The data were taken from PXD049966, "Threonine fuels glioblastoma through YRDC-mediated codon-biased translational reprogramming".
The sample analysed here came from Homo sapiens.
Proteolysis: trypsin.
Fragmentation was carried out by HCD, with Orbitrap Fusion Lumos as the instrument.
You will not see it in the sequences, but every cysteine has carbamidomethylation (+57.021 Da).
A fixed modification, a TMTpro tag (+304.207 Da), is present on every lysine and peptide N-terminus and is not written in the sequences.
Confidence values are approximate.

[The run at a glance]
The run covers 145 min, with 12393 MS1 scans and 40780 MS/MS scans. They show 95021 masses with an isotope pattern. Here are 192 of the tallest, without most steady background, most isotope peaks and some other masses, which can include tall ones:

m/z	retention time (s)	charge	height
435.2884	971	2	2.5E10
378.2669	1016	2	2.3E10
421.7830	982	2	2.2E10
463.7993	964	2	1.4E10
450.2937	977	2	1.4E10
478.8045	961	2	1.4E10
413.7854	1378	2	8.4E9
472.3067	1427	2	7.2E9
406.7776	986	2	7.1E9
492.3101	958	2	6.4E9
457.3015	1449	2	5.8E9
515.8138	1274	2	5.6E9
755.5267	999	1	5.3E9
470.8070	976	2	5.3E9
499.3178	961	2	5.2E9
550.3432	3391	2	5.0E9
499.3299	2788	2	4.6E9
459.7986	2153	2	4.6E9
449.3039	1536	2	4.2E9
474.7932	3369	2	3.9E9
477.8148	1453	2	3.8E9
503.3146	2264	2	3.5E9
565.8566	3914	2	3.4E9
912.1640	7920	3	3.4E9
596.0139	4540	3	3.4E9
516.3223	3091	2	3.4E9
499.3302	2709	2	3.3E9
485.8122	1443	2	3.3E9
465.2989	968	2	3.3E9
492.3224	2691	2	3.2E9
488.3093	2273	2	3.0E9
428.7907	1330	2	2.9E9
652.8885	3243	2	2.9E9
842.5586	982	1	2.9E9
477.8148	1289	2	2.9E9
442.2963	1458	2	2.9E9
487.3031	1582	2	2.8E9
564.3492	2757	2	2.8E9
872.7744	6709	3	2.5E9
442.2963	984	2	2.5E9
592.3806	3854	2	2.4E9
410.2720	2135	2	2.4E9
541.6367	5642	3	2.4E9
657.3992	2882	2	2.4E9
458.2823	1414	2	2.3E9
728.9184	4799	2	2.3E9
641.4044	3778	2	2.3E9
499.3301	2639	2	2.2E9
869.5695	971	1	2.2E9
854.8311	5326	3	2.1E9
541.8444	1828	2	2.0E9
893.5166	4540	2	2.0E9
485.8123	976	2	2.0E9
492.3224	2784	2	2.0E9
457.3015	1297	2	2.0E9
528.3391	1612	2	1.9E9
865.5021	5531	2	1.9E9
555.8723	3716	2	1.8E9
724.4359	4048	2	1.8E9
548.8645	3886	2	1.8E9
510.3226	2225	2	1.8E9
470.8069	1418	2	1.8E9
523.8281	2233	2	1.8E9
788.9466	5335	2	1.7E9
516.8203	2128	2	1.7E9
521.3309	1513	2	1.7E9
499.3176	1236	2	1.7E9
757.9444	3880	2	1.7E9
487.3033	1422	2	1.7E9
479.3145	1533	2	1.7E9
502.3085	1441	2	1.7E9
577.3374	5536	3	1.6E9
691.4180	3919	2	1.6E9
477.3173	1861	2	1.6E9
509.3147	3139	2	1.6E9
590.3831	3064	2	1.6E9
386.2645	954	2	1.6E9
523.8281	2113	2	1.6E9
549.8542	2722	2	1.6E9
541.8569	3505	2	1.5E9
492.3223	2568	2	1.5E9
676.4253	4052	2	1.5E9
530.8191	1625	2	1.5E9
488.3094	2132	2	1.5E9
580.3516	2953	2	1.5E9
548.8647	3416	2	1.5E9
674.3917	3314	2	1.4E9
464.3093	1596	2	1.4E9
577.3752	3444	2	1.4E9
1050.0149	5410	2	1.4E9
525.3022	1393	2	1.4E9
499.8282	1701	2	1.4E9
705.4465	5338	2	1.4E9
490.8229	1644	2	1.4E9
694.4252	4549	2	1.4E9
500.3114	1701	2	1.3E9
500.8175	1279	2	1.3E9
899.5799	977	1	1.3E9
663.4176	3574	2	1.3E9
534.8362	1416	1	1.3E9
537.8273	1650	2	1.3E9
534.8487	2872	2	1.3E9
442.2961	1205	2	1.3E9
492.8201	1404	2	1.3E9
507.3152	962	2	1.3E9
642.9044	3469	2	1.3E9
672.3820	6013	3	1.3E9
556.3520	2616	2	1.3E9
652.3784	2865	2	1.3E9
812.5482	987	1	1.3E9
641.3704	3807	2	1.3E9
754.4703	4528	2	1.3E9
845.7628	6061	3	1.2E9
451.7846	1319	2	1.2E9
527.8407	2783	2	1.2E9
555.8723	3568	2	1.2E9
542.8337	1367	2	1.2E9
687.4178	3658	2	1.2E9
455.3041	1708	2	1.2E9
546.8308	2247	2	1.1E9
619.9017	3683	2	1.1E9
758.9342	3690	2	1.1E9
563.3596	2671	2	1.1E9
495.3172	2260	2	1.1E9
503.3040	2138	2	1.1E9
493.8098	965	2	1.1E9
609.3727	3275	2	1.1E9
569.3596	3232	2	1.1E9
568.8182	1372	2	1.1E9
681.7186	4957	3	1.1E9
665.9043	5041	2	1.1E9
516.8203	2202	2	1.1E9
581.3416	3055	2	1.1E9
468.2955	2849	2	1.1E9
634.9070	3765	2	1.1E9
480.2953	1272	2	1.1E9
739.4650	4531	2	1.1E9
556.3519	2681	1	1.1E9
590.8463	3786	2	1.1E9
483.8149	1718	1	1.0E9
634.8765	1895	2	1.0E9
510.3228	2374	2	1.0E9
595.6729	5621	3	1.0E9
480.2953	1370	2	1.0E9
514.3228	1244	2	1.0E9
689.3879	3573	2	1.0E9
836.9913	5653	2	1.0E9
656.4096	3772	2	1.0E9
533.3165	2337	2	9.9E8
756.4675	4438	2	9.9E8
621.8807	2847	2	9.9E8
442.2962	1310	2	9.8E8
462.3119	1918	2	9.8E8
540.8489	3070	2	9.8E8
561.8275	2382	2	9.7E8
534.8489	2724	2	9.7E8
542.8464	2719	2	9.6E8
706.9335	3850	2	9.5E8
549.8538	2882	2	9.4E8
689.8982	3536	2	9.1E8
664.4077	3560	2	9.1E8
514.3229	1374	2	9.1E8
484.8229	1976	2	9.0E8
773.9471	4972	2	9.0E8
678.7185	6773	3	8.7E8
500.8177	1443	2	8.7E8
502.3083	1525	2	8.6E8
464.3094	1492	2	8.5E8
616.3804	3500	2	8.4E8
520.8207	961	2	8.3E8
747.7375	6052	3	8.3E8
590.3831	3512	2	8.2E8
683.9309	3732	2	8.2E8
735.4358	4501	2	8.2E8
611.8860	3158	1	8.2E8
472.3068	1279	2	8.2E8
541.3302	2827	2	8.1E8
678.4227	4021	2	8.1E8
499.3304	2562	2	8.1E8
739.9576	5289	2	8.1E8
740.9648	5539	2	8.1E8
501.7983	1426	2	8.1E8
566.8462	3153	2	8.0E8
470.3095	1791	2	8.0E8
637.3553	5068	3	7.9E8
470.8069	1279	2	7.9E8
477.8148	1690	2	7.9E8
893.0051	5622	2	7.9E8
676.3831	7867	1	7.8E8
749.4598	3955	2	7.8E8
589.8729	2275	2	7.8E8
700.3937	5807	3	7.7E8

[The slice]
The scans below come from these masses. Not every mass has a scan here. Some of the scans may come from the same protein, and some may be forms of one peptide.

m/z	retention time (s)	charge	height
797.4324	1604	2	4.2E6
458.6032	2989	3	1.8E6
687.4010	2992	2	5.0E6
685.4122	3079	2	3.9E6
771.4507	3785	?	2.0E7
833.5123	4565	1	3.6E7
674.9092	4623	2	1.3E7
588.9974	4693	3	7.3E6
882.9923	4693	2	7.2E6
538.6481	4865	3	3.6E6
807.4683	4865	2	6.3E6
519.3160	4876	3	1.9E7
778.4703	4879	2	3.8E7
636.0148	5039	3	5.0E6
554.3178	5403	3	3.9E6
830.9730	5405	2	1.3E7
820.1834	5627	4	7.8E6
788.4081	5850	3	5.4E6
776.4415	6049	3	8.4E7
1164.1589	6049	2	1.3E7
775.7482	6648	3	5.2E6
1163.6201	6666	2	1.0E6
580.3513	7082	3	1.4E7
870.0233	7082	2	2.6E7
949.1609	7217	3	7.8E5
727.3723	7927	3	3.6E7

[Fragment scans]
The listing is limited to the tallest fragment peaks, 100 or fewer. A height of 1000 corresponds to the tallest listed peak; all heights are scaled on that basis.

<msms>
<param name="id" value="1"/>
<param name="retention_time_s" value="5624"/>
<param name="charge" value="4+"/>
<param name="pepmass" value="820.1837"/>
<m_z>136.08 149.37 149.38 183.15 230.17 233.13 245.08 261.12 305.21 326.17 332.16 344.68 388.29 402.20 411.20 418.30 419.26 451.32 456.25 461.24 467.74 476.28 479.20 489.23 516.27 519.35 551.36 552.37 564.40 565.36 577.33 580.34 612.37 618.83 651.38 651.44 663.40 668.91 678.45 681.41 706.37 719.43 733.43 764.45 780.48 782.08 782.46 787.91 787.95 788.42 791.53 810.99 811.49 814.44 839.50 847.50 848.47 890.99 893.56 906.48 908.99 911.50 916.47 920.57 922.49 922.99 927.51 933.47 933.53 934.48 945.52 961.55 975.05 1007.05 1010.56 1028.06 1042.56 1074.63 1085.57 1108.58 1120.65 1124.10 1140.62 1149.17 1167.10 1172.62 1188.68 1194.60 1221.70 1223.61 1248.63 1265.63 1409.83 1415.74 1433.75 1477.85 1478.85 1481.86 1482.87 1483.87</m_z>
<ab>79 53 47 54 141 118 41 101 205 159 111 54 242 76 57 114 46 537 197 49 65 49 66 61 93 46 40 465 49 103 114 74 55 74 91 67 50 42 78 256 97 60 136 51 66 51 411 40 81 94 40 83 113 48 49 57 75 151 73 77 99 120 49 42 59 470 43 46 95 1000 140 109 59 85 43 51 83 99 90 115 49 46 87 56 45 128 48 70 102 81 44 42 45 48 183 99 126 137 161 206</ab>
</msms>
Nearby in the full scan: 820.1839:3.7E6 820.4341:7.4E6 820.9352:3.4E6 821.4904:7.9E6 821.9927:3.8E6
First choice: NGTEDLPYAM(ox)KPIDYYTETK [99%]
Protein: Sterol-4-alpha-carboxylate 3-dehydrogenase, decarboxylating (NSDHL, Q15738)
Peaks accounted for: 934.48 -> b(6), 451.32 -> y(1), 922.99 -> b(11)(2+), 552.37 -> y(2), 782.46 -> y(4), 681.41 -> y(3), 305.21 -> cleaved tag, 1433.75 -> y(9), 326.17 -> int(DLP), 945.52 -> y(5), 1172.62 -> y(14)(2+), 911.50 -> int(PYAM(ox)K), 233.13 -> int(PY-CO), 1108.58 -> y(6), 577.33 -> b(3), 332.16 -> int(PYA), 261.12 -> int(PY), 706.37 -> b(4), 933.53 -> y(10)(2+), 651.38 -> int(AM(ox)K), 1085.57 -> b(14)(2+), 1140.62 -> y(14)-CH4SO(2+), 1007.05 -> y(11)(2+), 1042.56 -> y(12)(2+), 1223.61 -> y(7), 136.08 -> Y immonium, 906.48 -> a(6), 580.34 -> int(M(ox)K), 1194.60 -> b(8), 479.20 -> int(PYAM(ox)), 489.23 -> int(DLPY), 975.05 -> y(11)-CH4SO(2+), 1028.06 -> b(13)(2+), 782.08 -> y(14)(3+), 764.45 -> y(4)-H2O, 663.40 -> y(3)-H2O, 916.47 -> b(6)-H2O, 476.28 -> b(2), 814.44 -> int(YAM(ox)K), 1415.74 -> y(9)-H2O, 1124.10 -> y(13)(2+), 419.26 -> b(1), 1167.10 -> b(15)(2+), 1248.63 -> b(16)(2+), 927.51 -> y(5)-H2O, 1010.56 -> y(12)-CH4SO(2+), 1265.63 -> b(9), 245.08 -> int(ED)

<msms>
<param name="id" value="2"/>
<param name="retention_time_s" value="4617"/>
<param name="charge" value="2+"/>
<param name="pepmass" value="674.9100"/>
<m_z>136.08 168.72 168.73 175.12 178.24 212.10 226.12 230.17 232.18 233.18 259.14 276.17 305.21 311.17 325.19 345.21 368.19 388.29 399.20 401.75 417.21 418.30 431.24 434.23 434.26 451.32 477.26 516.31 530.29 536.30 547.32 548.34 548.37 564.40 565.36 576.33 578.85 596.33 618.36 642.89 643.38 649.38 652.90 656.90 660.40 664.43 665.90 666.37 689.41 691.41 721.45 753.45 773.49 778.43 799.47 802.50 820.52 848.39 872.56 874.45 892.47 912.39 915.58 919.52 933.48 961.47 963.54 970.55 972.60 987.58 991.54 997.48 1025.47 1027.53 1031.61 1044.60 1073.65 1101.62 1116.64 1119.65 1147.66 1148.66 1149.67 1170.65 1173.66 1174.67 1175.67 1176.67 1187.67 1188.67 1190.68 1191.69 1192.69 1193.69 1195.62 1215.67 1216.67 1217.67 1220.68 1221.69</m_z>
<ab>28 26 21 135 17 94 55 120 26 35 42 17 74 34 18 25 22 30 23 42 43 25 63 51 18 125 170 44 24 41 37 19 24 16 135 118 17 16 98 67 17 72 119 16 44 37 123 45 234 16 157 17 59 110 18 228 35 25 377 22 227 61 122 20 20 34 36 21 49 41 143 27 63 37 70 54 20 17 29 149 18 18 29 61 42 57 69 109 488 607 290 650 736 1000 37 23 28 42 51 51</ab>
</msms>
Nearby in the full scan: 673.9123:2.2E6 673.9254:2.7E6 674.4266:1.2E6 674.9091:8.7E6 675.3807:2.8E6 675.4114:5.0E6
First choice: GDVILIGTTR [99%]
Protein: Echinoderm microtubule-associated protein-like 1 (EML1, O00423)
Peaks accounted for: 872.56 -> y(8), 689.41 -> b(4), 802.50 -> b(5), 477.26 -> b(2), 175.12 -> y(1), 665.90 -> precursor-H2O(2+), 915.58 -> b(6), 576.33 -> b(3), 305.21 -> cleaved tag, 773.49 -> y(7), 434.23 -> y(4), 972.60 -> b(7), 660.40 -> y(6), 417.21 -> y(4)-NH3, 259.14 -> y(2)-NH3, 987.58 -> y(9), 547.32 -> y(5), 530.29 -> y(5)-NH3, 970.55 -> y(9)-NH3, 1073.65 -> b(8), 548.34 -> a(3), 643.38 -> y(6)-NH3, 276.17 -> y(2)
Apparently also in the isolation window: SGSLENVPNVGVNK (3+), giving 451.32 -> y(1), 536.30 -> b(3), 565.36 -> y(2), 649.38 -> b(4), 664.43 -> y(3), 721.45 -> y(4), 778.43 -> b(5), 820.52 -> y(5), 892.47 -> b(6), 991.54 -> b(7), 1031.61 -> y(7)

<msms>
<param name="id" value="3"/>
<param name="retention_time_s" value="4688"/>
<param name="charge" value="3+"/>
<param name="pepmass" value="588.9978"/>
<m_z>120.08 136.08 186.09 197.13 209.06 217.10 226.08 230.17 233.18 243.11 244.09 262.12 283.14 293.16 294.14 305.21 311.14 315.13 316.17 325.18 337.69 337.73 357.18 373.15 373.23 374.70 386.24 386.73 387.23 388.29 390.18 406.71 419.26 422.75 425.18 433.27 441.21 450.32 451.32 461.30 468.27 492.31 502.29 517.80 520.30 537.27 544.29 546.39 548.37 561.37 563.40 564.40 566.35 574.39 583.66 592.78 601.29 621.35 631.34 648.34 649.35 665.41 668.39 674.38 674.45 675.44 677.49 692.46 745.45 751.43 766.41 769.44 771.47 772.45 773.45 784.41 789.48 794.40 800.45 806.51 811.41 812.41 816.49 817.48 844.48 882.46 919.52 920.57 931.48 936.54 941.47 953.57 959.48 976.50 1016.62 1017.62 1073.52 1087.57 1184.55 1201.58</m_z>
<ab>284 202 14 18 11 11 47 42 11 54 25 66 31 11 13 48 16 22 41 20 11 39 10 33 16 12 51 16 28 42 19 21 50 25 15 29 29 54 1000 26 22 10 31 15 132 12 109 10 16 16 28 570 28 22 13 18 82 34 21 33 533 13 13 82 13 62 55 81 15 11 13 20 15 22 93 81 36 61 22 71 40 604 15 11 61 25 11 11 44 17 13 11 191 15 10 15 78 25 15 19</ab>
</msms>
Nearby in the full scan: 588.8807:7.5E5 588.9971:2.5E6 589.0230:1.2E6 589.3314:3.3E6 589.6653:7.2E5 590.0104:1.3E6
First choice: NTEYFNQLK [99%]
Protein: Cytosolic 5'-nucleotidase 3A (NT5C3A, Q9H0P0)
Peaks accounted for: 451.32 -> y(1), 812.41 -> b(4), 564.40 -> y(2), 649.35 -> b(3), 120.08 -> F immonium, 136.08 -> Y immonium, 959.48 -> b(5), 520.30 -> b(2), 692.46 -> y(3), 784.41 -> a(4), 1073.52 -> b(6), 806.51 -> y(4), 262.12 -> int(FN), 675.44 -> y(3)-NH3, 794.40 -> b(4)-H2O, 243.11 -> int(NQ), 419.26 -> b(1), 305.21 -> cleaved tag, 931.48 -> a(5), 789.48 -> y(4)-NH3, 621.35 -> a(3), 502.29 -> b(2)-H2O, 283.14 -> int(YF-CO), 631.34 -> b(3)-H2O, 1201.58 -> b(7), 390.18 -> int(FNQ), 936.54 -> y(5)-NH3, 311.14 -> int(YF), 1184.55 -> b(7)-NH3, 425.18 -> int(YFN), 941.47 -> b(5)-H2O, 674.45 -> y(3)-H2O, 953.57 -> y(5), 492.31 -> a(2), 546.39 -> y(2)-H2O

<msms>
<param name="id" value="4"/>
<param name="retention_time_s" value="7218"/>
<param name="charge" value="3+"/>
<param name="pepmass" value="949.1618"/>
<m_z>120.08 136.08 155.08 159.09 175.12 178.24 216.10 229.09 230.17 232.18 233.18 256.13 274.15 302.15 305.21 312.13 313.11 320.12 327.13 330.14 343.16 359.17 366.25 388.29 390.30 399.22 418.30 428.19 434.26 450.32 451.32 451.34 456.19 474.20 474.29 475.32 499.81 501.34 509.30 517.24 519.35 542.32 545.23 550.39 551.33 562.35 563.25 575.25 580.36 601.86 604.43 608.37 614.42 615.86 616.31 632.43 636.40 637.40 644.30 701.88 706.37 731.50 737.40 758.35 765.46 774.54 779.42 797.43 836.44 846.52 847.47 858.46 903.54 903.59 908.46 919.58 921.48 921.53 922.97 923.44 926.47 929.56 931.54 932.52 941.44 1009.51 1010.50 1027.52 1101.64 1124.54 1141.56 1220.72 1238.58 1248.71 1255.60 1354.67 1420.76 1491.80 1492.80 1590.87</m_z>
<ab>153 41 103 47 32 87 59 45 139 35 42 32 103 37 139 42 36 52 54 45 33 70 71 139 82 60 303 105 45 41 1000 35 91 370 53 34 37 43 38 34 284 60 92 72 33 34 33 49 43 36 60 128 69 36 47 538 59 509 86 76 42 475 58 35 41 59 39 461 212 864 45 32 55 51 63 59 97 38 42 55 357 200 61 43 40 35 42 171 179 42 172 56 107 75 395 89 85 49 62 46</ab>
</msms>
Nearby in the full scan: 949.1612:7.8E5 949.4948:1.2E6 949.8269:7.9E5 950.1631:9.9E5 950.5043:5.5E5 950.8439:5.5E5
First choice: LTIVDTPGFGDAVNNTECWK [99%]
Protein: Septin-5 (SEPTIN5, Q99719) (or a close relative)
Peaks accounted for: 451.32 -> y(1), 846.52 -> b(5), 632.43 -> b(3), 637.40 -> y(2), 731.50 -> b(4), 797.43 -> y(3), 1255.60 -> y(7), 474.20 -> int(PGFGD), 926.47 -> y(4), 418.30 -> b(1), 519.35 -> b(2), 929.56 -> b(6)-H2O, 1101.64 -> b(8), 1141.56 -> y(6), 1027.52 -> y(5), 120.08 -> F immonium, 305.21 -> cleaved tag, 1238.58 -> y(7)-NH3, 155.08 -> int(PG), 545.23 -> int(PGFGDA), 1354.67 -> y(8), 1420.76 -> b(11), 390.30 -> a(1), 1248.71 -> b(9), 359.17 -> int(PGFG), 614.42 -> b(3)-H2O, 908.46 -> y(4)-H2O, 1492.80 -> b(12) M+1, 604.43 -> a(3), 399.22 -> y(3)(2+), 216.10 -> int(NT), 1220.72 -> a(9), 320.12 -> int(FGD), 1491.80 -> b(12), 159.09 -> W immonium, 1590.87 -> b(13), 229.09 -> int(NN), 330.14 -> int(NNT), 501.34 -> b(2)-H2O, 1124.54 -> y(6)-NH3, 312.13 -> int(NNT-H2O), 1010.50 -> y(5)-NH3, 941.44 -> y(14)-NH3(2+), 779.42 -> y(3)-H2O, 302.15 -> int(PGF), 1009.51 -> y(5)-H2O, 343.16 -> int(GDAV), 256.13 -> int(TPG)

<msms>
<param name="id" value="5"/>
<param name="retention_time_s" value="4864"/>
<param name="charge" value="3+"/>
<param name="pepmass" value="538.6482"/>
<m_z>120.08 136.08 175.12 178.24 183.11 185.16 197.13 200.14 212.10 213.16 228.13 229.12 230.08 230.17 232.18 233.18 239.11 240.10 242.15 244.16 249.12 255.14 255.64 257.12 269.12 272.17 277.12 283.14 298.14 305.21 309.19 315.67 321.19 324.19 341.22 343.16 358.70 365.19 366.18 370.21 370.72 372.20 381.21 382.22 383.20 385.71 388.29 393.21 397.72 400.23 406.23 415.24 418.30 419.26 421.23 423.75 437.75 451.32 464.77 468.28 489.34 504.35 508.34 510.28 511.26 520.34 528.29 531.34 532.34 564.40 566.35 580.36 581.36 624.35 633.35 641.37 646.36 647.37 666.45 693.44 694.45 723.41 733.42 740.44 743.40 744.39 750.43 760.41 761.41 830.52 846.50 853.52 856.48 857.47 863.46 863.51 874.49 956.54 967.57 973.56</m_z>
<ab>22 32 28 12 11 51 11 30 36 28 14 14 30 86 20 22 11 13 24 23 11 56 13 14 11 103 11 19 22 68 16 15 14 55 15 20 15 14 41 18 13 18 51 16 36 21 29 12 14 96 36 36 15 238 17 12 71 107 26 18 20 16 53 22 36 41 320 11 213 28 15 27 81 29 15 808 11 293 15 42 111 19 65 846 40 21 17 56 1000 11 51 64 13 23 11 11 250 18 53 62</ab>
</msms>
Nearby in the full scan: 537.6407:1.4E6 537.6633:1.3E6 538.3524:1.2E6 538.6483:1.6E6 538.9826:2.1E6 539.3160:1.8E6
First choice: NLDNIVLQQPR [99%]
Protein: Exocyst complex component 6B (EXOC6B, Q9Y2D4)
Peaks accounted for: 761.41 -> b(4), 740.44 -> y(6), 641.37 -> y(5), 528.29 -> y(4), 647.37 -> b(3), 874.49 -> b(5), 419.26 -> b(1), 532.34 -> b(2), 272.17 -> y(2), 400.23 -> y(3), 305.21 -> cleaved tag, 733.42 -> a(4), 853.52 -> y(7), 973.56 -> b(6), 255.14 -> y(2)-NH3, 967.57 -> y(8), 185.16 -> int(IV-CO), 846.50 -> a(5), 743.40 -> b(4)-H2O, 511.26 -> y(4)-NH3, 383.20 -> y(3)-NH3, 230.08 -> int(DN), 200.14 -> int(NI-CO), 624.35 -> y(5)-NH3, 175.12 -> y(1), 213.16 -> int(IV), 242.15 -> int(LQ), 857.47 -> b(5)-NH3, 510.28 -> y(4)-H2O, 744.39 -> b(4)-NH3, 343.16 -> int(LDN), 723.41 -> y(6)-NH3, 370.21 -> int(LQQ), 956.54 -> b(6)-NH3, 504.35 -> a(2), 382.22 -> y(3)-H2O, 341.22 -> int(VLQ), 257.12 -> int(QQ), 321.19 -> y(5)(2+), 229.12 -> int(LD), 228.13 -> int(NI), 370.72 -> y(6)(2+), 856.48 -> b(5)-H2O

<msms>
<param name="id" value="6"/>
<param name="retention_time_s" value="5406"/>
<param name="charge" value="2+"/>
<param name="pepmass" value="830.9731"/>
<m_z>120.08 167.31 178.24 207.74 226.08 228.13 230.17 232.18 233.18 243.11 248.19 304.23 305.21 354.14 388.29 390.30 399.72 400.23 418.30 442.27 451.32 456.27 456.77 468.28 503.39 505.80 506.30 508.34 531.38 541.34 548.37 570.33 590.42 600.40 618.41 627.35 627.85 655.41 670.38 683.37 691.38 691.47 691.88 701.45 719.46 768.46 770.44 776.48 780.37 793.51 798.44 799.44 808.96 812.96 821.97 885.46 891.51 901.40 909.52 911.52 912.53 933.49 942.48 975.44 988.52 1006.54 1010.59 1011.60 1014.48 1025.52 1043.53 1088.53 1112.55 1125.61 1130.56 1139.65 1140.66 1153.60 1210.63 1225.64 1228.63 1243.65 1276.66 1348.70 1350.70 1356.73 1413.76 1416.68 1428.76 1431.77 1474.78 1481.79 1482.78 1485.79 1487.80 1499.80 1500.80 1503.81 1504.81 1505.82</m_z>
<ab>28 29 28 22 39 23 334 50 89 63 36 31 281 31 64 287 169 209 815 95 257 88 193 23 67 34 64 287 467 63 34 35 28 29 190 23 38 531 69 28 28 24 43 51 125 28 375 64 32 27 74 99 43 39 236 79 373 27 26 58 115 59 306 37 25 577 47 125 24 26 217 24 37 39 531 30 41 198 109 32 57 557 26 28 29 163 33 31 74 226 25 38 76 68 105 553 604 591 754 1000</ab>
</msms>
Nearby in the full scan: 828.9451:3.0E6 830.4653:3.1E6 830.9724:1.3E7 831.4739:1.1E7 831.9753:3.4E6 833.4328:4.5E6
First choice: LLSTGDDFGK [99%]
Protein: Echinoderm microtubule-associated protein-like 1 (EML1, O00423)
Peaks accounted for: 418.30 -> b(1), 1006.54 -> b(7), 1243.65 -> y(9), 655.41 -> y(3), 1130.56 -> y(8), 531.38 -> b(2), 770.44 -> y(4), 891.51 -> b(6), 942.48 -> y(6), 390.30 -> a(1), 508.34 -> y(2), 305.21 -> cleaved tag, 451.32 -> y(1), 821.97 -> precursor-H2O(2+), 1043.53 -> y(7), 1153.60 -> b(8), 618.41 -> b(3), 719.46 -> b(4), 1210.63 -> b(9), 885.46 -> y(5), 503.39 -> a(2), 776.48 -> b(5), 701.45 -> b(4)-H2O, 1125.61 -> a(8), 1112.55 -> y(8)-H2O, 1225.64 -> y(9)-H2O, 600.40 -> b(3)-H2O, 590.42 -> a(3), 120.08 -> F immonium, 1025.52 -> y(7)-H2O, 988.52 -> b(7)-H2O, 691.47 -> a(4)

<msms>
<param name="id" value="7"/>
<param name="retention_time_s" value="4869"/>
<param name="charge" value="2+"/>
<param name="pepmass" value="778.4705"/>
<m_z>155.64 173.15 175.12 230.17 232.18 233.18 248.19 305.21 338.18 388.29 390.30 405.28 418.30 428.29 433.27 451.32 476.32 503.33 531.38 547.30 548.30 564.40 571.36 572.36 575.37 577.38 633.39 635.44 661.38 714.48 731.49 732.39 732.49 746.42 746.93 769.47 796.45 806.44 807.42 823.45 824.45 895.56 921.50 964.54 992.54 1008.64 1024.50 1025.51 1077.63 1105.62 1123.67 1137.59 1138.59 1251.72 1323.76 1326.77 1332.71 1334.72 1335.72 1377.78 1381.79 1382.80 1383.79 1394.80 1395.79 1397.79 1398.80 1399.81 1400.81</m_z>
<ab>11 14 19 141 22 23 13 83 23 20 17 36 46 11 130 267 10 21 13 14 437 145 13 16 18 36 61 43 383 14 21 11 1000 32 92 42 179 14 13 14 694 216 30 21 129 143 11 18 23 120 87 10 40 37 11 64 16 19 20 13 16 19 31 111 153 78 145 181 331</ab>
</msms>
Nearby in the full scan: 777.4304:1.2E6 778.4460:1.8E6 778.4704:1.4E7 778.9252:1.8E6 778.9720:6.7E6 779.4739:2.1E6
First choice: QDLYPALK [99%]
Protein: Sterol-4-alpha-carboxylate 3-dehydrogenase, decarboxylating (NSDHL, Q15738)
Peaks accounted for: 732.49 -> y(4), 824.45 -> b(4), 548.30 -> b(2), 661.38 -> b(3), 451.32 -> y(1), 895.56 -> y(5), 796.45 -> a(4), 564.40 -> y(2), 1008.64 -> y(6), 433.27 -> b(1), 992.54 -> b(6), 1105.62 -> b(7), 1123.67 -> y(7), 305.21 -> cleaved tag, 633.39 -> a(3), 635.44 -> y(3), 769.47 -> precursor-H2O(2+), 405.28 -> a(1), 921.50 -> b(5), 1077.63 -> a(7), 964.54 -> a(6), 806.44 -> b(4)-H2O, 714.48 -> y(4)-H2O, 807.42 -> b(4)-NH3

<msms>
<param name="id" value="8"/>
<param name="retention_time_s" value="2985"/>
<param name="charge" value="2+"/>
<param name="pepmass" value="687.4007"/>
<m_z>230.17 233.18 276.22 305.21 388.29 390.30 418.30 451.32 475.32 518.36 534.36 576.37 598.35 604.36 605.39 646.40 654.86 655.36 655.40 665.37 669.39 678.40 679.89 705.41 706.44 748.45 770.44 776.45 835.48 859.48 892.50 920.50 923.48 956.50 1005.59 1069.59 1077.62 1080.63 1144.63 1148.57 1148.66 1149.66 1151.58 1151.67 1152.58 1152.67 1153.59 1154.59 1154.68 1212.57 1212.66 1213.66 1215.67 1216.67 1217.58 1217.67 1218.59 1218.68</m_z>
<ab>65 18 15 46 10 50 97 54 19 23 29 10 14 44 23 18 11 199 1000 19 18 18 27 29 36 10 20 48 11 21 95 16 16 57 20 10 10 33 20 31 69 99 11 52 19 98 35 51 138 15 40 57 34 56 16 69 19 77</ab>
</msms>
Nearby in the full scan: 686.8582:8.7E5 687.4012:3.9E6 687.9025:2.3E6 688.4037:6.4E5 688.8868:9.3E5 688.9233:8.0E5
First choice: IGETAM(ox)K [99%]
Protein: Exocyst complex component 6B (EXOC6B, Q9Y2D4) (or a close relative)
Peaks accounted for: 655.40 -> precursor-CH4SO(2+), 418.30 -> b(1), 892.50 -> y(6)-CH4SO, 956.50 -> y(6), 451.32 -> y(1), 390.30 -> a(1), 776.45 -> b(5), 305.21 -> cleaved tag, 604.36 -> b(3), 706.44 -> y(4)-CH4SO, 534.36 -> y(2)-CH4SO, 705.41 -> b(4), 605.39 -> y(3)-CH4SO, 859.48 -> b(6)-CH4SO, 770.44 -> y(4), 475.32 -> b(2), 669.39 -> y(3), 678.40 -> precursor-H2O(2+), 923.48 -> b(6), 598.35 -> y(2), 835.48 -> y(5)-CH4SO, 576.37 -> a(3), 748.45 -> a(5)

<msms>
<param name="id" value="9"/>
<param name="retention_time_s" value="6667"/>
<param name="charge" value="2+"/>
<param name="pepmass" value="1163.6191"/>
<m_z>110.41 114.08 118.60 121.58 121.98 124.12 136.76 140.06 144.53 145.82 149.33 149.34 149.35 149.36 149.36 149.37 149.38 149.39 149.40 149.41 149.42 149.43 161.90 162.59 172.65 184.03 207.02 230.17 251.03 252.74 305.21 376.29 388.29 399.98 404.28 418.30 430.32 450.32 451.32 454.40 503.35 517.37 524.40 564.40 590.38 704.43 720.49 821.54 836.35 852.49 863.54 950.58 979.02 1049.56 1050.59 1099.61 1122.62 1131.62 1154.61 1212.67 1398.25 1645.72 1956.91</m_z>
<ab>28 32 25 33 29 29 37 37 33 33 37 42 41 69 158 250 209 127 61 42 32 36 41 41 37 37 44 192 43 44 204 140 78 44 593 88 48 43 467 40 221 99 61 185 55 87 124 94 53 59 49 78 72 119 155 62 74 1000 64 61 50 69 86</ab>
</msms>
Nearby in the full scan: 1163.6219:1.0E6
First choice: VVSNFM(ox)DFDETGVLK picked at isotope +1 [99%]
Protein: Cytosolic 5'-nucleotidase 3A (NT5C3A, Q9H0P0)
Peaks accounted for: 404.28 -> b(1), 451.32 -> y(1), 503.35 -> b(2), 305.21 -> cleaved tag, 564.40 -> y(2), 376.29 -> a(1), 720.49 -> y(4), 1049.56 -> b(7)-CH4SO, 821.54 -> y(5), 704.43 -> b(4), 950.58 -> y(6), 1154.61 -> precursor-NH3(2+), 1212.67 -> y(8), 590.38 -> b(3)

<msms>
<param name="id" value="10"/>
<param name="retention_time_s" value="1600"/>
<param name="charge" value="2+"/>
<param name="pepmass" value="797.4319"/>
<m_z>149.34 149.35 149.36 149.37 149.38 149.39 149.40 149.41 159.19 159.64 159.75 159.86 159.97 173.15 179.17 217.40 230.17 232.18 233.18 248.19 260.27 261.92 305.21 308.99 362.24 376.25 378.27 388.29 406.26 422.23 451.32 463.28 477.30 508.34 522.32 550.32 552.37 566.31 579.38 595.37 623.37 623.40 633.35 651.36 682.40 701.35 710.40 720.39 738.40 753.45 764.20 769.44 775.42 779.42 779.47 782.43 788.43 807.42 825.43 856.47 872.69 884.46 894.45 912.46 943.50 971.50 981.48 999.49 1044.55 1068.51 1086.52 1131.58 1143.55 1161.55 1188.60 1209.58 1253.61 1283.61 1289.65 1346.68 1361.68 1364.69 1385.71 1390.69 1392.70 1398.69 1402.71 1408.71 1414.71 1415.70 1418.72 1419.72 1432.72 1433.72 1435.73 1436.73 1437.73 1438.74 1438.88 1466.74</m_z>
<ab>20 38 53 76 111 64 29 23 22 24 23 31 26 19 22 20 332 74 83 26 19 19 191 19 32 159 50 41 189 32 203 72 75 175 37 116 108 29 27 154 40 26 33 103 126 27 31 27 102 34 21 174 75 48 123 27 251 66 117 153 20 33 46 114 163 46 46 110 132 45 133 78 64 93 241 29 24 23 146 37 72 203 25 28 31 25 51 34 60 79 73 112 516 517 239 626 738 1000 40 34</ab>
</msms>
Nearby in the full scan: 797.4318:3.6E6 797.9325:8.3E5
First choice: TGSTSSSSSGK [99%]
Protein: Echinoderm microtubule-associated protein-like 1 (EML1, O00423)
Peaks accounted for: 788.43 -> precursor-H2O(2+), 1188.60 -> y(10), 451.32 -> y(1), 305.21 -> cleaved tag, 406.26 -> b(1), 508.34 -> y(2), 769.44 -> y(5), 943.50 -> y(7), 595.37 -> y(3), 856.47 -> y(6), 1086.52 -> b(9), 1044.55 -> y(8), 682.40 -> y(4), 825.43 -> b(6), 550.32 -> b(3), 912.46 -> b(7), 999.49 -> b(8), 651.36 -> b(4), 738.40 -> b(5), 1131.58 -> y(9), 463.28 -> b(2), 807.42 -> b(6)-H2O, 1143.55 -> b(10), 378.27 -> a(1), 971.50 -> a(8), 894.45 -> b(7)-H2O, 981.48 -> b(8)-H2O, 1068.51 -> b(9)-H2O, 623.37 -> a(4), 522.32 -> a(3), 633.35 -> b(4)-H2O, 884.46 -> a(7), 710.40 -> a(5), 720.39 -> b(5)-H2O

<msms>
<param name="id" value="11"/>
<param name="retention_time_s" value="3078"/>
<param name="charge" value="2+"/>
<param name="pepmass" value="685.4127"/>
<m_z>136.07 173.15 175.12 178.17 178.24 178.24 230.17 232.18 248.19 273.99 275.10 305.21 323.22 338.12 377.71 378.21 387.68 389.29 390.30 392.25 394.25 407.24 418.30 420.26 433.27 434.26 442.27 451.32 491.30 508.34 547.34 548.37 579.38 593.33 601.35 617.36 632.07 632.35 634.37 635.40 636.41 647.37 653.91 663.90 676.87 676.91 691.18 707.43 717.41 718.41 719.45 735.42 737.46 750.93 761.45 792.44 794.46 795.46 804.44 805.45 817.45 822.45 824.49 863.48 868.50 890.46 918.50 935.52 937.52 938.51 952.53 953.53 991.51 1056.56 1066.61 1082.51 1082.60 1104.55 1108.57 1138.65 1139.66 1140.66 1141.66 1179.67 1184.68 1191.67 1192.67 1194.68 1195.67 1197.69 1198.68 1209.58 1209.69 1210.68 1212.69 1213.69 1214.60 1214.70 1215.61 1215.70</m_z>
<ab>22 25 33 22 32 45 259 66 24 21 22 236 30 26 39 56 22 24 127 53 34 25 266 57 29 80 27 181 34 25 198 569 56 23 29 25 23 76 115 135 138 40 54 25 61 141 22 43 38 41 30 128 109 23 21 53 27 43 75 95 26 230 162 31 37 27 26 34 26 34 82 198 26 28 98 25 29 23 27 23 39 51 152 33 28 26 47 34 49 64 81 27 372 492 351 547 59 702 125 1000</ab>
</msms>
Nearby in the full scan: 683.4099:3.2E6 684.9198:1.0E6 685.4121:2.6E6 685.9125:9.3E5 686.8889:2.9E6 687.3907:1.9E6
First choice: IESTSPK [90%]; or LESTSPK [5%]
Protein: Exocyst complex component 6B (EXOC6B, Q9Y2D4) (or a close relative)
Peaks accounted for (first sequence): 548.37 -> y(2), 418.30 -> b(1), 305.21 -> cleaved tag, 822.45 -> b(5), 547.34 -> b(2), 451.32 -> y(1), 635.40 -> y(3), 735.42 -> b(4), 390.30 -> a(1), 634.37 -> b(3), 952.53 -> y(6), 804.44 -> b(5)-H2O, 707.43 -> a(4), 717.41 -> b(4)-H2O, 794.46 -> a(5)

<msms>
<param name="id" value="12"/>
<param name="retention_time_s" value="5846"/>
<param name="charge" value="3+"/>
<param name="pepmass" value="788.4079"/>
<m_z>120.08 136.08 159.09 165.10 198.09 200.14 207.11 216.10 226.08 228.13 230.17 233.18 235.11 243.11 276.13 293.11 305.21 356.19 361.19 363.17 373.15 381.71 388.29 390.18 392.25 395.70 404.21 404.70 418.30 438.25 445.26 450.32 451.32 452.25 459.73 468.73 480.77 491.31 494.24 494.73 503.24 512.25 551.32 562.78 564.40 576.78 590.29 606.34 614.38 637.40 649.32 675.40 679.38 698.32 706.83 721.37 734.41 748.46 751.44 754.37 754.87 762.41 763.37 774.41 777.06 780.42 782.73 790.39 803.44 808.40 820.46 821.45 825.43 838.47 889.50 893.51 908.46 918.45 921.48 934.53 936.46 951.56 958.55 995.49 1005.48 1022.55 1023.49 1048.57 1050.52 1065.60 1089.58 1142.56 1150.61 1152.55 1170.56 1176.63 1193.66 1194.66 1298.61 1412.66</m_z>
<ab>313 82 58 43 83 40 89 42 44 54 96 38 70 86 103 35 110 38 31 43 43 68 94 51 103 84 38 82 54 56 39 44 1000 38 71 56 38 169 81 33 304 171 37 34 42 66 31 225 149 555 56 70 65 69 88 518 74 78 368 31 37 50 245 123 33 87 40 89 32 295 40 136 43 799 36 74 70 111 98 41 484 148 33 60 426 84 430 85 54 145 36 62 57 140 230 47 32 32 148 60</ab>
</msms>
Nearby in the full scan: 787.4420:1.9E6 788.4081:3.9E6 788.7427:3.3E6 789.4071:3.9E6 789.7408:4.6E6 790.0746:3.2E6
First choice: SVDDSQSFQNLSNWK [99%]
Protein: Ras-related protein Rab-9A (RAB9A, P51151)
Peaks accounted for: 451.32 -> y(1), 838.47 -> y(4), 637.40 -> y(2), 721.37 -> b(4), 936.46 -> b(6), 1023.49 -> b(7), 1005.48 -> b(7)-H2O, 751.44 -> y(3), 120.08 -> F immonium, 808.40 -> b(5), 1170.56 -> b(8), 606.34 -> b(3), 491.31 -> b(2), 951.56 -> y(5), 1298.61 -> b(9), 1065.60 -> y(6), 1152.55 -> b(8)-H2O, 821.45 -> y(4)-NH3, 918.45 -> b(6)-H2O, 305.21 -> cleaved tag, 276.13 -> int(FQ), 392.25 -> b(1), 207.11 -> int(SF-CO), 790.39 -> b(5)-H2O, 243.11 -> int(QN), 1048.57 -> y(6)-NH3, 198.09 -> int(SQ-H2O), 734.41 -> y(3)-NH3, 908.46 -> a(6), 235.11 -> int(SF), 1142.56 -> a(8), 1412.66 -> b(10), 995.49 -> a(7), 159.09 -> W immonium, 228.13 -> int(NL), 390.18 -> int(FQN), 1176.63 -> y(7)-NH3, 363.17 -> int(QSF), 216.10 -> int(SQ), 934.53 -> y(5)-NH3, 782.73 -> precursor-NH3(3+), 200.14 -> int(NL-CO), 820.46 -> y(4)-H2O, 356.19 -> int(QNL), 1194.66 -> y(7) M+1, 1193.66 -> y(7)

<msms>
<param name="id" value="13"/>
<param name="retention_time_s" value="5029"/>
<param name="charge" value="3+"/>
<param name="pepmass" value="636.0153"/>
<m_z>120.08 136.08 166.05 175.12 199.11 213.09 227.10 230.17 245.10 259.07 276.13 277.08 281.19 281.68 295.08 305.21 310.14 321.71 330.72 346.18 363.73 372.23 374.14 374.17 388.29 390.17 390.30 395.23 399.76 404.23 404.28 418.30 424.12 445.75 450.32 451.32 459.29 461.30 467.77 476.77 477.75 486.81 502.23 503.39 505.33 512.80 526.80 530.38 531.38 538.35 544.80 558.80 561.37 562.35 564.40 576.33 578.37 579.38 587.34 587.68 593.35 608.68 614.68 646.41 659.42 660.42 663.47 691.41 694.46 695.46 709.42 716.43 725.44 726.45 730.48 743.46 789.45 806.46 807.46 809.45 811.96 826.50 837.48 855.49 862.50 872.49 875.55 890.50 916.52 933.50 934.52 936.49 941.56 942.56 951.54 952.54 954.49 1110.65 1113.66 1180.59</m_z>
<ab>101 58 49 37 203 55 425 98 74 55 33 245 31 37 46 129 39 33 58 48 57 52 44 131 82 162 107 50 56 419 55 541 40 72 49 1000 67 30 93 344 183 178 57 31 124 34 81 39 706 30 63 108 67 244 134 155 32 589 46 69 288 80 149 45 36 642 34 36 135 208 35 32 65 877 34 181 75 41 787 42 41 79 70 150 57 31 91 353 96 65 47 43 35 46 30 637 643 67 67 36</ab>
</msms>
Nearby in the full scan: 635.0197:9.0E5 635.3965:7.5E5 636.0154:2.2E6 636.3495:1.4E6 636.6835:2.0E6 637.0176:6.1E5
First choice: IIEM(ox)M(ox)PEFQK [99%]
Protein: Cytosolic 5'-nucleotidase 3A (NT5C3A, Q9H0P0)
Peaks accounted for: 451.32 -> y(1), 726.45 -> y(3), 807.46 -> b(4), 531.38 -> b(2), 954.49 -> b(5), 660.42 -> b(3), 952.54 -> y(5), 579.38 -> y(2), 418.30 -> b(1), 227.10 -> int(PE), 890.50 -> b(5)-CH4SO, 476.77 -> y(5)(2+), 277.08 -> int(EM(ox)), 562.35 -> y(2)-NH3, 199.11 -> int(PE-CO), 743.46 -> b(4)-CH4SO, 390.17 -> int(IEM(ox)), 855.49 -> y(4), 614.68 -> precursor-CH4SO(3+), 374.17 -> int(PEF), 305.21 -> cleaved tag, 390.30 -> a(1), 120.08 -> F immonium, 467.77 -> y(5)-H2O(2+), 789.45 -> b(4)-H2O, 245.10 -> int(M(ox)P), 837.48 -> y(4)-H2O, 561.37 -> y(2)-H2O, 502.23 -> int(PEFQ), 363.73 -> y(3)(2+), 259.07 -> int(EM(ox)-H2O), 934.52 -> y(5)-H2O, 295.08 -> int(M(ox)M(ox)), 374.14 -> int(M(ox)PE), 936.49 -> b(5)-H2O, 424.12 -> int(EM(ox)M(ox)), 281.68 -> y(2)-NH3(2+), 1180.59 -> b(7), 709.42 -> y(3)-NH3, 276.13 -> int(FQ), 503.39 -> a(2)

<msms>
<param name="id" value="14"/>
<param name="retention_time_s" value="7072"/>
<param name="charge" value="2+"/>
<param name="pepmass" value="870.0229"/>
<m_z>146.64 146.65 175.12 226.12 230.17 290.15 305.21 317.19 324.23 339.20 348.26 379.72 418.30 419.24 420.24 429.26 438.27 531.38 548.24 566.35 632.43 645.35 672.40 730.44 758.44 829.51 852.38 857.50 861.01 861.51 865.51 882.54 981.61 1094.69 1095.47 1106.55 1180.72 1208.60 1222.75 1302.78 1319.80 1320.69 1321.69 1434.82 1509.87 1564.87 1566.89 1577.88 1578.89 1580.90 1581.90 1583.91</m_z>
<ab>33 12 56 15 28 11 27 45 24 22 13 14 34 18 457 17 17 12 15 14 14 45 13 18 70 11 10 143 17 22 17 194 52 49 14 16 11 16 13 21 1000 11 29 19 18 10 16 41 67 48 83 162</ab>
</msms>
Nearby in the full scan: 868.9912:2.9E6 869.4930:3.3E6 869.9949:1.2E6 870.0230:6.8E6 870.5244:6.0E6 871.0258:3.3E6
First choice: DPQLVPILIEAAR [99%]
Protein: Sterol-4-alpha-carboxylate 3-dehydrogenase, decarboxylating (NSDHL, Q15738)
Peaks accounted for: 1319.80 -> y(12), 420.24 -> b(1), 882.54 -> y(8), 857.50 -> b(5), 758.44 -> b(4), 175.12 -> y(1), 981.61 -> y(9), 1094.69 -> y(10), 645.35 -> b(3), 317.19 -> y(3), 305.21 -> cleaved tag, 324.23 -> int(PIL), 861.51 -> precursor-NH3(2+), 339.20 -> int(PQL), 1302.78 -> y(12)-NH3, 730.44 -> a(4), 861.01 -> precursor-H2O(2+), 865.51 -> y(8)-NH3, 438.27 -> int(PQLV), 226.12 -> int(PQ), 566.35 -> int(PILIE), 672.40 -> y(6), 1222.75 -> y(11), 829.51 -> a(5), 1180.72 -> b(8)

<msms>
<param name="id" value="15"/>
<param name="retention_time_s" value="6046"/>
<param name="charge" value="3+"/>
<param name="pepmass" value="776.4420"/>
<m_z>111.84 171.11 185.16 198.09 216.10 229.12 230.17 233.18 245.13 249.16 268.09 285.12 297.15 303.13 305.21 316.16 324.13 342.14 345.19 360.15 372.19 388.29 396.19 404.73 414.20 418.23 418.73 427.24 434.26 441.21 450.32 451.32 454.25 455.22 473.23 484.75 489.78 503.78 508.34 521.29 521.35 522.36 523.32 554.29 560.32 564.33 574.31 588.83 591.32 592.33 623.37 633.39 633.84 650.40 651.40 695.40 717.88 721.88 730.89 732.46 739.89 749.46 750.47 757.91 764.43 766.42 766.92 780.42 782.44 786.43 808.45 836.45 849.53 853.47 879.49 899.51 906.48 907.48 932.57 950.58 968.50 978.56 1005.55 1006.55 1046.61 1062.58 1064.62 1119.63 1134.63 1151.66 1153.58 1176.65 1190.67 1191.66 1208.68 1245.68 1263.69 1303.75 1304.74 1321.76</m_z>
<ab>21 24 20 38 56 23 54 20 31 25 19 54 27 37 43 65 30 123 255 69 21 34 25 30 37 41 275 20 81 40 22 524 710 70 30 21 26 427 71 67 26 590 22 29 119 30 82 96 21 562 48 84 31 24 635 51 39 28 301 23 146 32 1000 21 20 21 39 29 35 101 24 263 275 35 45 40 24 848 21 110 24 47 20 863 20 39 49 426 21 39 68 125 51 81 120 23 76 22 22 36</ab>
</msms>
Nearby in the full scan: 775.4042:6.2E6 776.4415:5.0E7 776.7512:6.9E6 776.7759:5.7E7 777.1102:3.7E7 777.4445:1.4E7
First choice: ESAPFAVIGSNTVVEAK [99%]
Protein: Septin-5 (SEPTIN5, Q99719)
Peaks accounted for: 750.47 -> y(4), 1006.55 -> b(7), 907.48 -> b(6), 651.40 -> y(3), 522.36 -> y(2), 592.33 -> b(3), 451.32 -> y(1), 1119.63 -> b(8), 849.53 -> y(5), 836.45 -> b(5), 1176.65 -> b(9), 1208.68 -> y(9), 950.58 -> y(6), 633.39 -> y(3)-H2O, 574.31 -> b(3)-H2O, 1191.66 -> y(9)-NH3, 434.26 -> b(1), 1263.69 -> b(10), 360.15 -> int(GSNT), 521.29 -> b(2), 316.16 -> int(APF), 216.10 -> int(NT), 285.12 -> int(SNT-H2O), 1190.67 -> y(9)-H2O, 1064.62 -> y(7), 978.56 -> a(7), 879.49 -> a(6), 305.21 -> cleaved tag, 1151.66 -> y(8), 198.09 -> int(NT-H2O), 303.13 -> int(SNT), 1321.76 -> y(10), 245.13 -> int(PF), 564.33 -> a(3), 171.11 -> int(AV), 808.45 -> a(5), 1245.68 -> b(10)-H2O, 229.12 -> int(VE), 732.46 -> y(4)-H2O, 1304.74 -> y(10)-NH3, 1303.75 -> y(10)-H2O, 372.19 -> int(IGSN), 1134.63 -> y(8)-NH3, 932.57 -> y(6)-H2O, 1046.61 -> y(7)-H2O
Apparently also in the isolation window: FATASADGQIYIYDGK (3+), giving 508.34 -> y(2), 523.32 -> b(2), 623.37 -> y(3), 695.40 -> b(4), 782.44 -> b(5), 786.43 -> y(4), 853.47 -> b(6), 899.51 -> y(5), 968.50 -> b(7), 1062.58 -> y(6), 1153.58 -> b(9)

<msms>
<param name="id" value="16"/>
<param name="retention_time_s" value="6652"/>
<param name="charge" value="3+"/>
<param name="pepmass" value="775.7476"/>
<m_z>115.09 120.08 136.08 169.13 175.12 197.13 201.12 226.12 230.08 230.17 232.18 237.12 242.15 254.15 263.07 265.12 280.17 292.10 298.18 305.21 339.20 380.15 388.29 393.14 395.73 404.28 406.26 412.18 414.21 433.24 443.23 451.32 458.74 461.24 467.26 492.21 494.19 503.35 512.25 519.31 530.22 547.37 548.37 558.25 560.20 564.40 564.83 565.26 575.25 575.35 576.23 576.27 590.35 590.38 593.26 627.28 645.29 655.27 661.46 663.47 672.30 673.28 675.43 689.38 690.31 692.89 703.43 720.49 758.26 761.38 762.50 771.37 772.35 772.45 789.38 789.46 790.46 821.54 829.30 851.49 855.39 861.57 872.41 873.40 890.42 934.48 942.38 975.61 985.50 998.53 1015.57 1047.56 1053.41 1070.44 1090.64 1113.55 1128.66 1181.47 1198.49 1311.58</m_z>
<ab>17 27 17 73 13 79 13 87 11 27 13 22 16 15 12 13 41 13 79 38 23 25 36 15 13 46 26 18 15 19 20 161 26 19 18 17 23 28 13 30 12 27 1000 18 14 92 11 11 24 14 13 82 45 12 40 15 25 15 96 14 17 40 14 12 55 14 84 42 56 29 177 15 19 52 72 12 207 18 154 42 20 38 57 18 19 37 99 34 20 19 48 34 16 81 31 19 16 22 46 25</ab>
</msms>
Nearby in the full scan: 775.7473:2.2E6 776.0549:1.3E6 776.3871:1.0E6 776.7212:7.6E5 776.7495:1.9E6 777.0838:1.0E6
First choice: VVSNFM(ox)DFDETGVLK [90%]
Protein: Cytosolic 5'-nucleotidase 3A (NT5C3A, Q9H0P0)
Peaks accounted for: 451.32 -> y(1), 564.40 -> y(2), 404.28 -> b(1), 720.49 -> y(4), 851.49 -> b(5), 305.21 -> cleaved tag, 503.35 -> b(2), 120.08 -> F immonium, 1113.55 -> b(7), 998.53 -> b(6), 821.54 -> y(5), 663.47 -> y(3), 590.38 -> b(3)

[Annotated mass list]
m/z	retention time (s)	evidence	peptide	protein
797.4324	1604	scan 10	TGSTSSSSSGK	EML1
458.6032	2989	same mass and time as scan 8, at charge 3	IGETAM(ox)K	EXOC6B (or a close relative)
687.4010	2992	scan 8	IGETAM(ox)K	EXOC6B (or a close relative)
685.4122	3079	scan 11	IESTSPK	EXOC6B (or a close relative)
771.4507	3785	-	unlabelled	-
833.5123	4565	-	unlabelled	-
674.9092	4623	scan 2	GDVILIGTTR	EML1
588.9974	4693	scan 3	NTEYFNQLK	NT5C3A
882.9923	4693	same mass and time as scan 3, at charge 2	NTEYFNQLK	NT5C3A
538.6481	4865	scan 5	NLDNIVLQQPR	EXOC6B
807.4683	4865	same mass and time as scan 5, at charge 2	NLDNIVLQQPR	EXOC6B
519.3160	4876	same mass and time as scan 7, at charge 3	QDLYPALK	NSDHL
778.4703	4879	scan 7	QDLYPALK	NSDHL
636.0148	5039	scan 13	IIEM(ox)M(ox)PEFQK	NT5C3A
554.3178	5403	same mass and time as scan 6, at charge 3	LLSTGDDFGK	EML1
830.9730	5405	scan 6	LLSTGDDFGK	EML1
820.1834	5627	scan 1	NGTEDLPYAM(ox)KPIDYYTETK	NSDHL
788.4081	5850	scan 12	SVDDSQSFQNLSNWK	RAB9A
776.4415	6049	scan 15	ESAPFAVIGSNTVVEAK	SEPTIN5
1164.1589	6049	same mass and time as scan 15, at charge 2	ESAPFAVIGSNTVVEAK	SEPTIN5
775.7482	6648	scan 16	VVSNFM(ox)DFDETGVLK	NT5C3A
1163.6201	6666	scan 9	VVSNFM(ox)DFDETGVLK picked at isotope +1	NT5C3A
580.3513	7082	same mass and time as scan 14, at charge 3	DPQLVPILIEAAR	NSDHL
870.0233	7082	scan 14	DPQLVPILIEAAR	NSDHL
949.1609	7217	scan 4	LTIVDTPGFGDAVNNTECWK	SEPTIN5 (or a close relative)
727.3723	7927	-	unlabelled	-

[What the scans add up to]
- Scans 1, 7 and 14: 3 peptides of Sterol-4-alpha-carboxylate 3-dehydrogenase, decarboxylating (NSDHL, Q15738). These scans cover residues 89-96, 157-176 and 208-220 of its 373 residues.
- Scans 2, 6 and 10: 3 peptides of Echinoderm microtubule-associated protein-like 1 (EML1, O00423). These scans cover residues 158-168, 514-523 and 753-762 of its 815 residues.
- Scans 3, 9, 13 and 16: 3 peptides of Cytosolic 5'-nucleotidase 3A (NT5C3A, Q9H0P0). These scans cover residues 48-57, 226-240 and 259-267 of its 336 residues.
- Scans 4 and 15: 2 peptides of Septin-5 (SEPTIN5, Q99719). These scans cover residues 104-123 and 240-256 of its 369 residues. 1 of the peptides could also come from a close relative.
- Scans 5, 8 and 11: 3 peptides of Exocyst complex component 6B (EXOC6B, Q9Y2D4). These scans cover residues 216-222, 229-239 and 258-264 of its 811 residues. 2 of the peptides could also come from a close relative.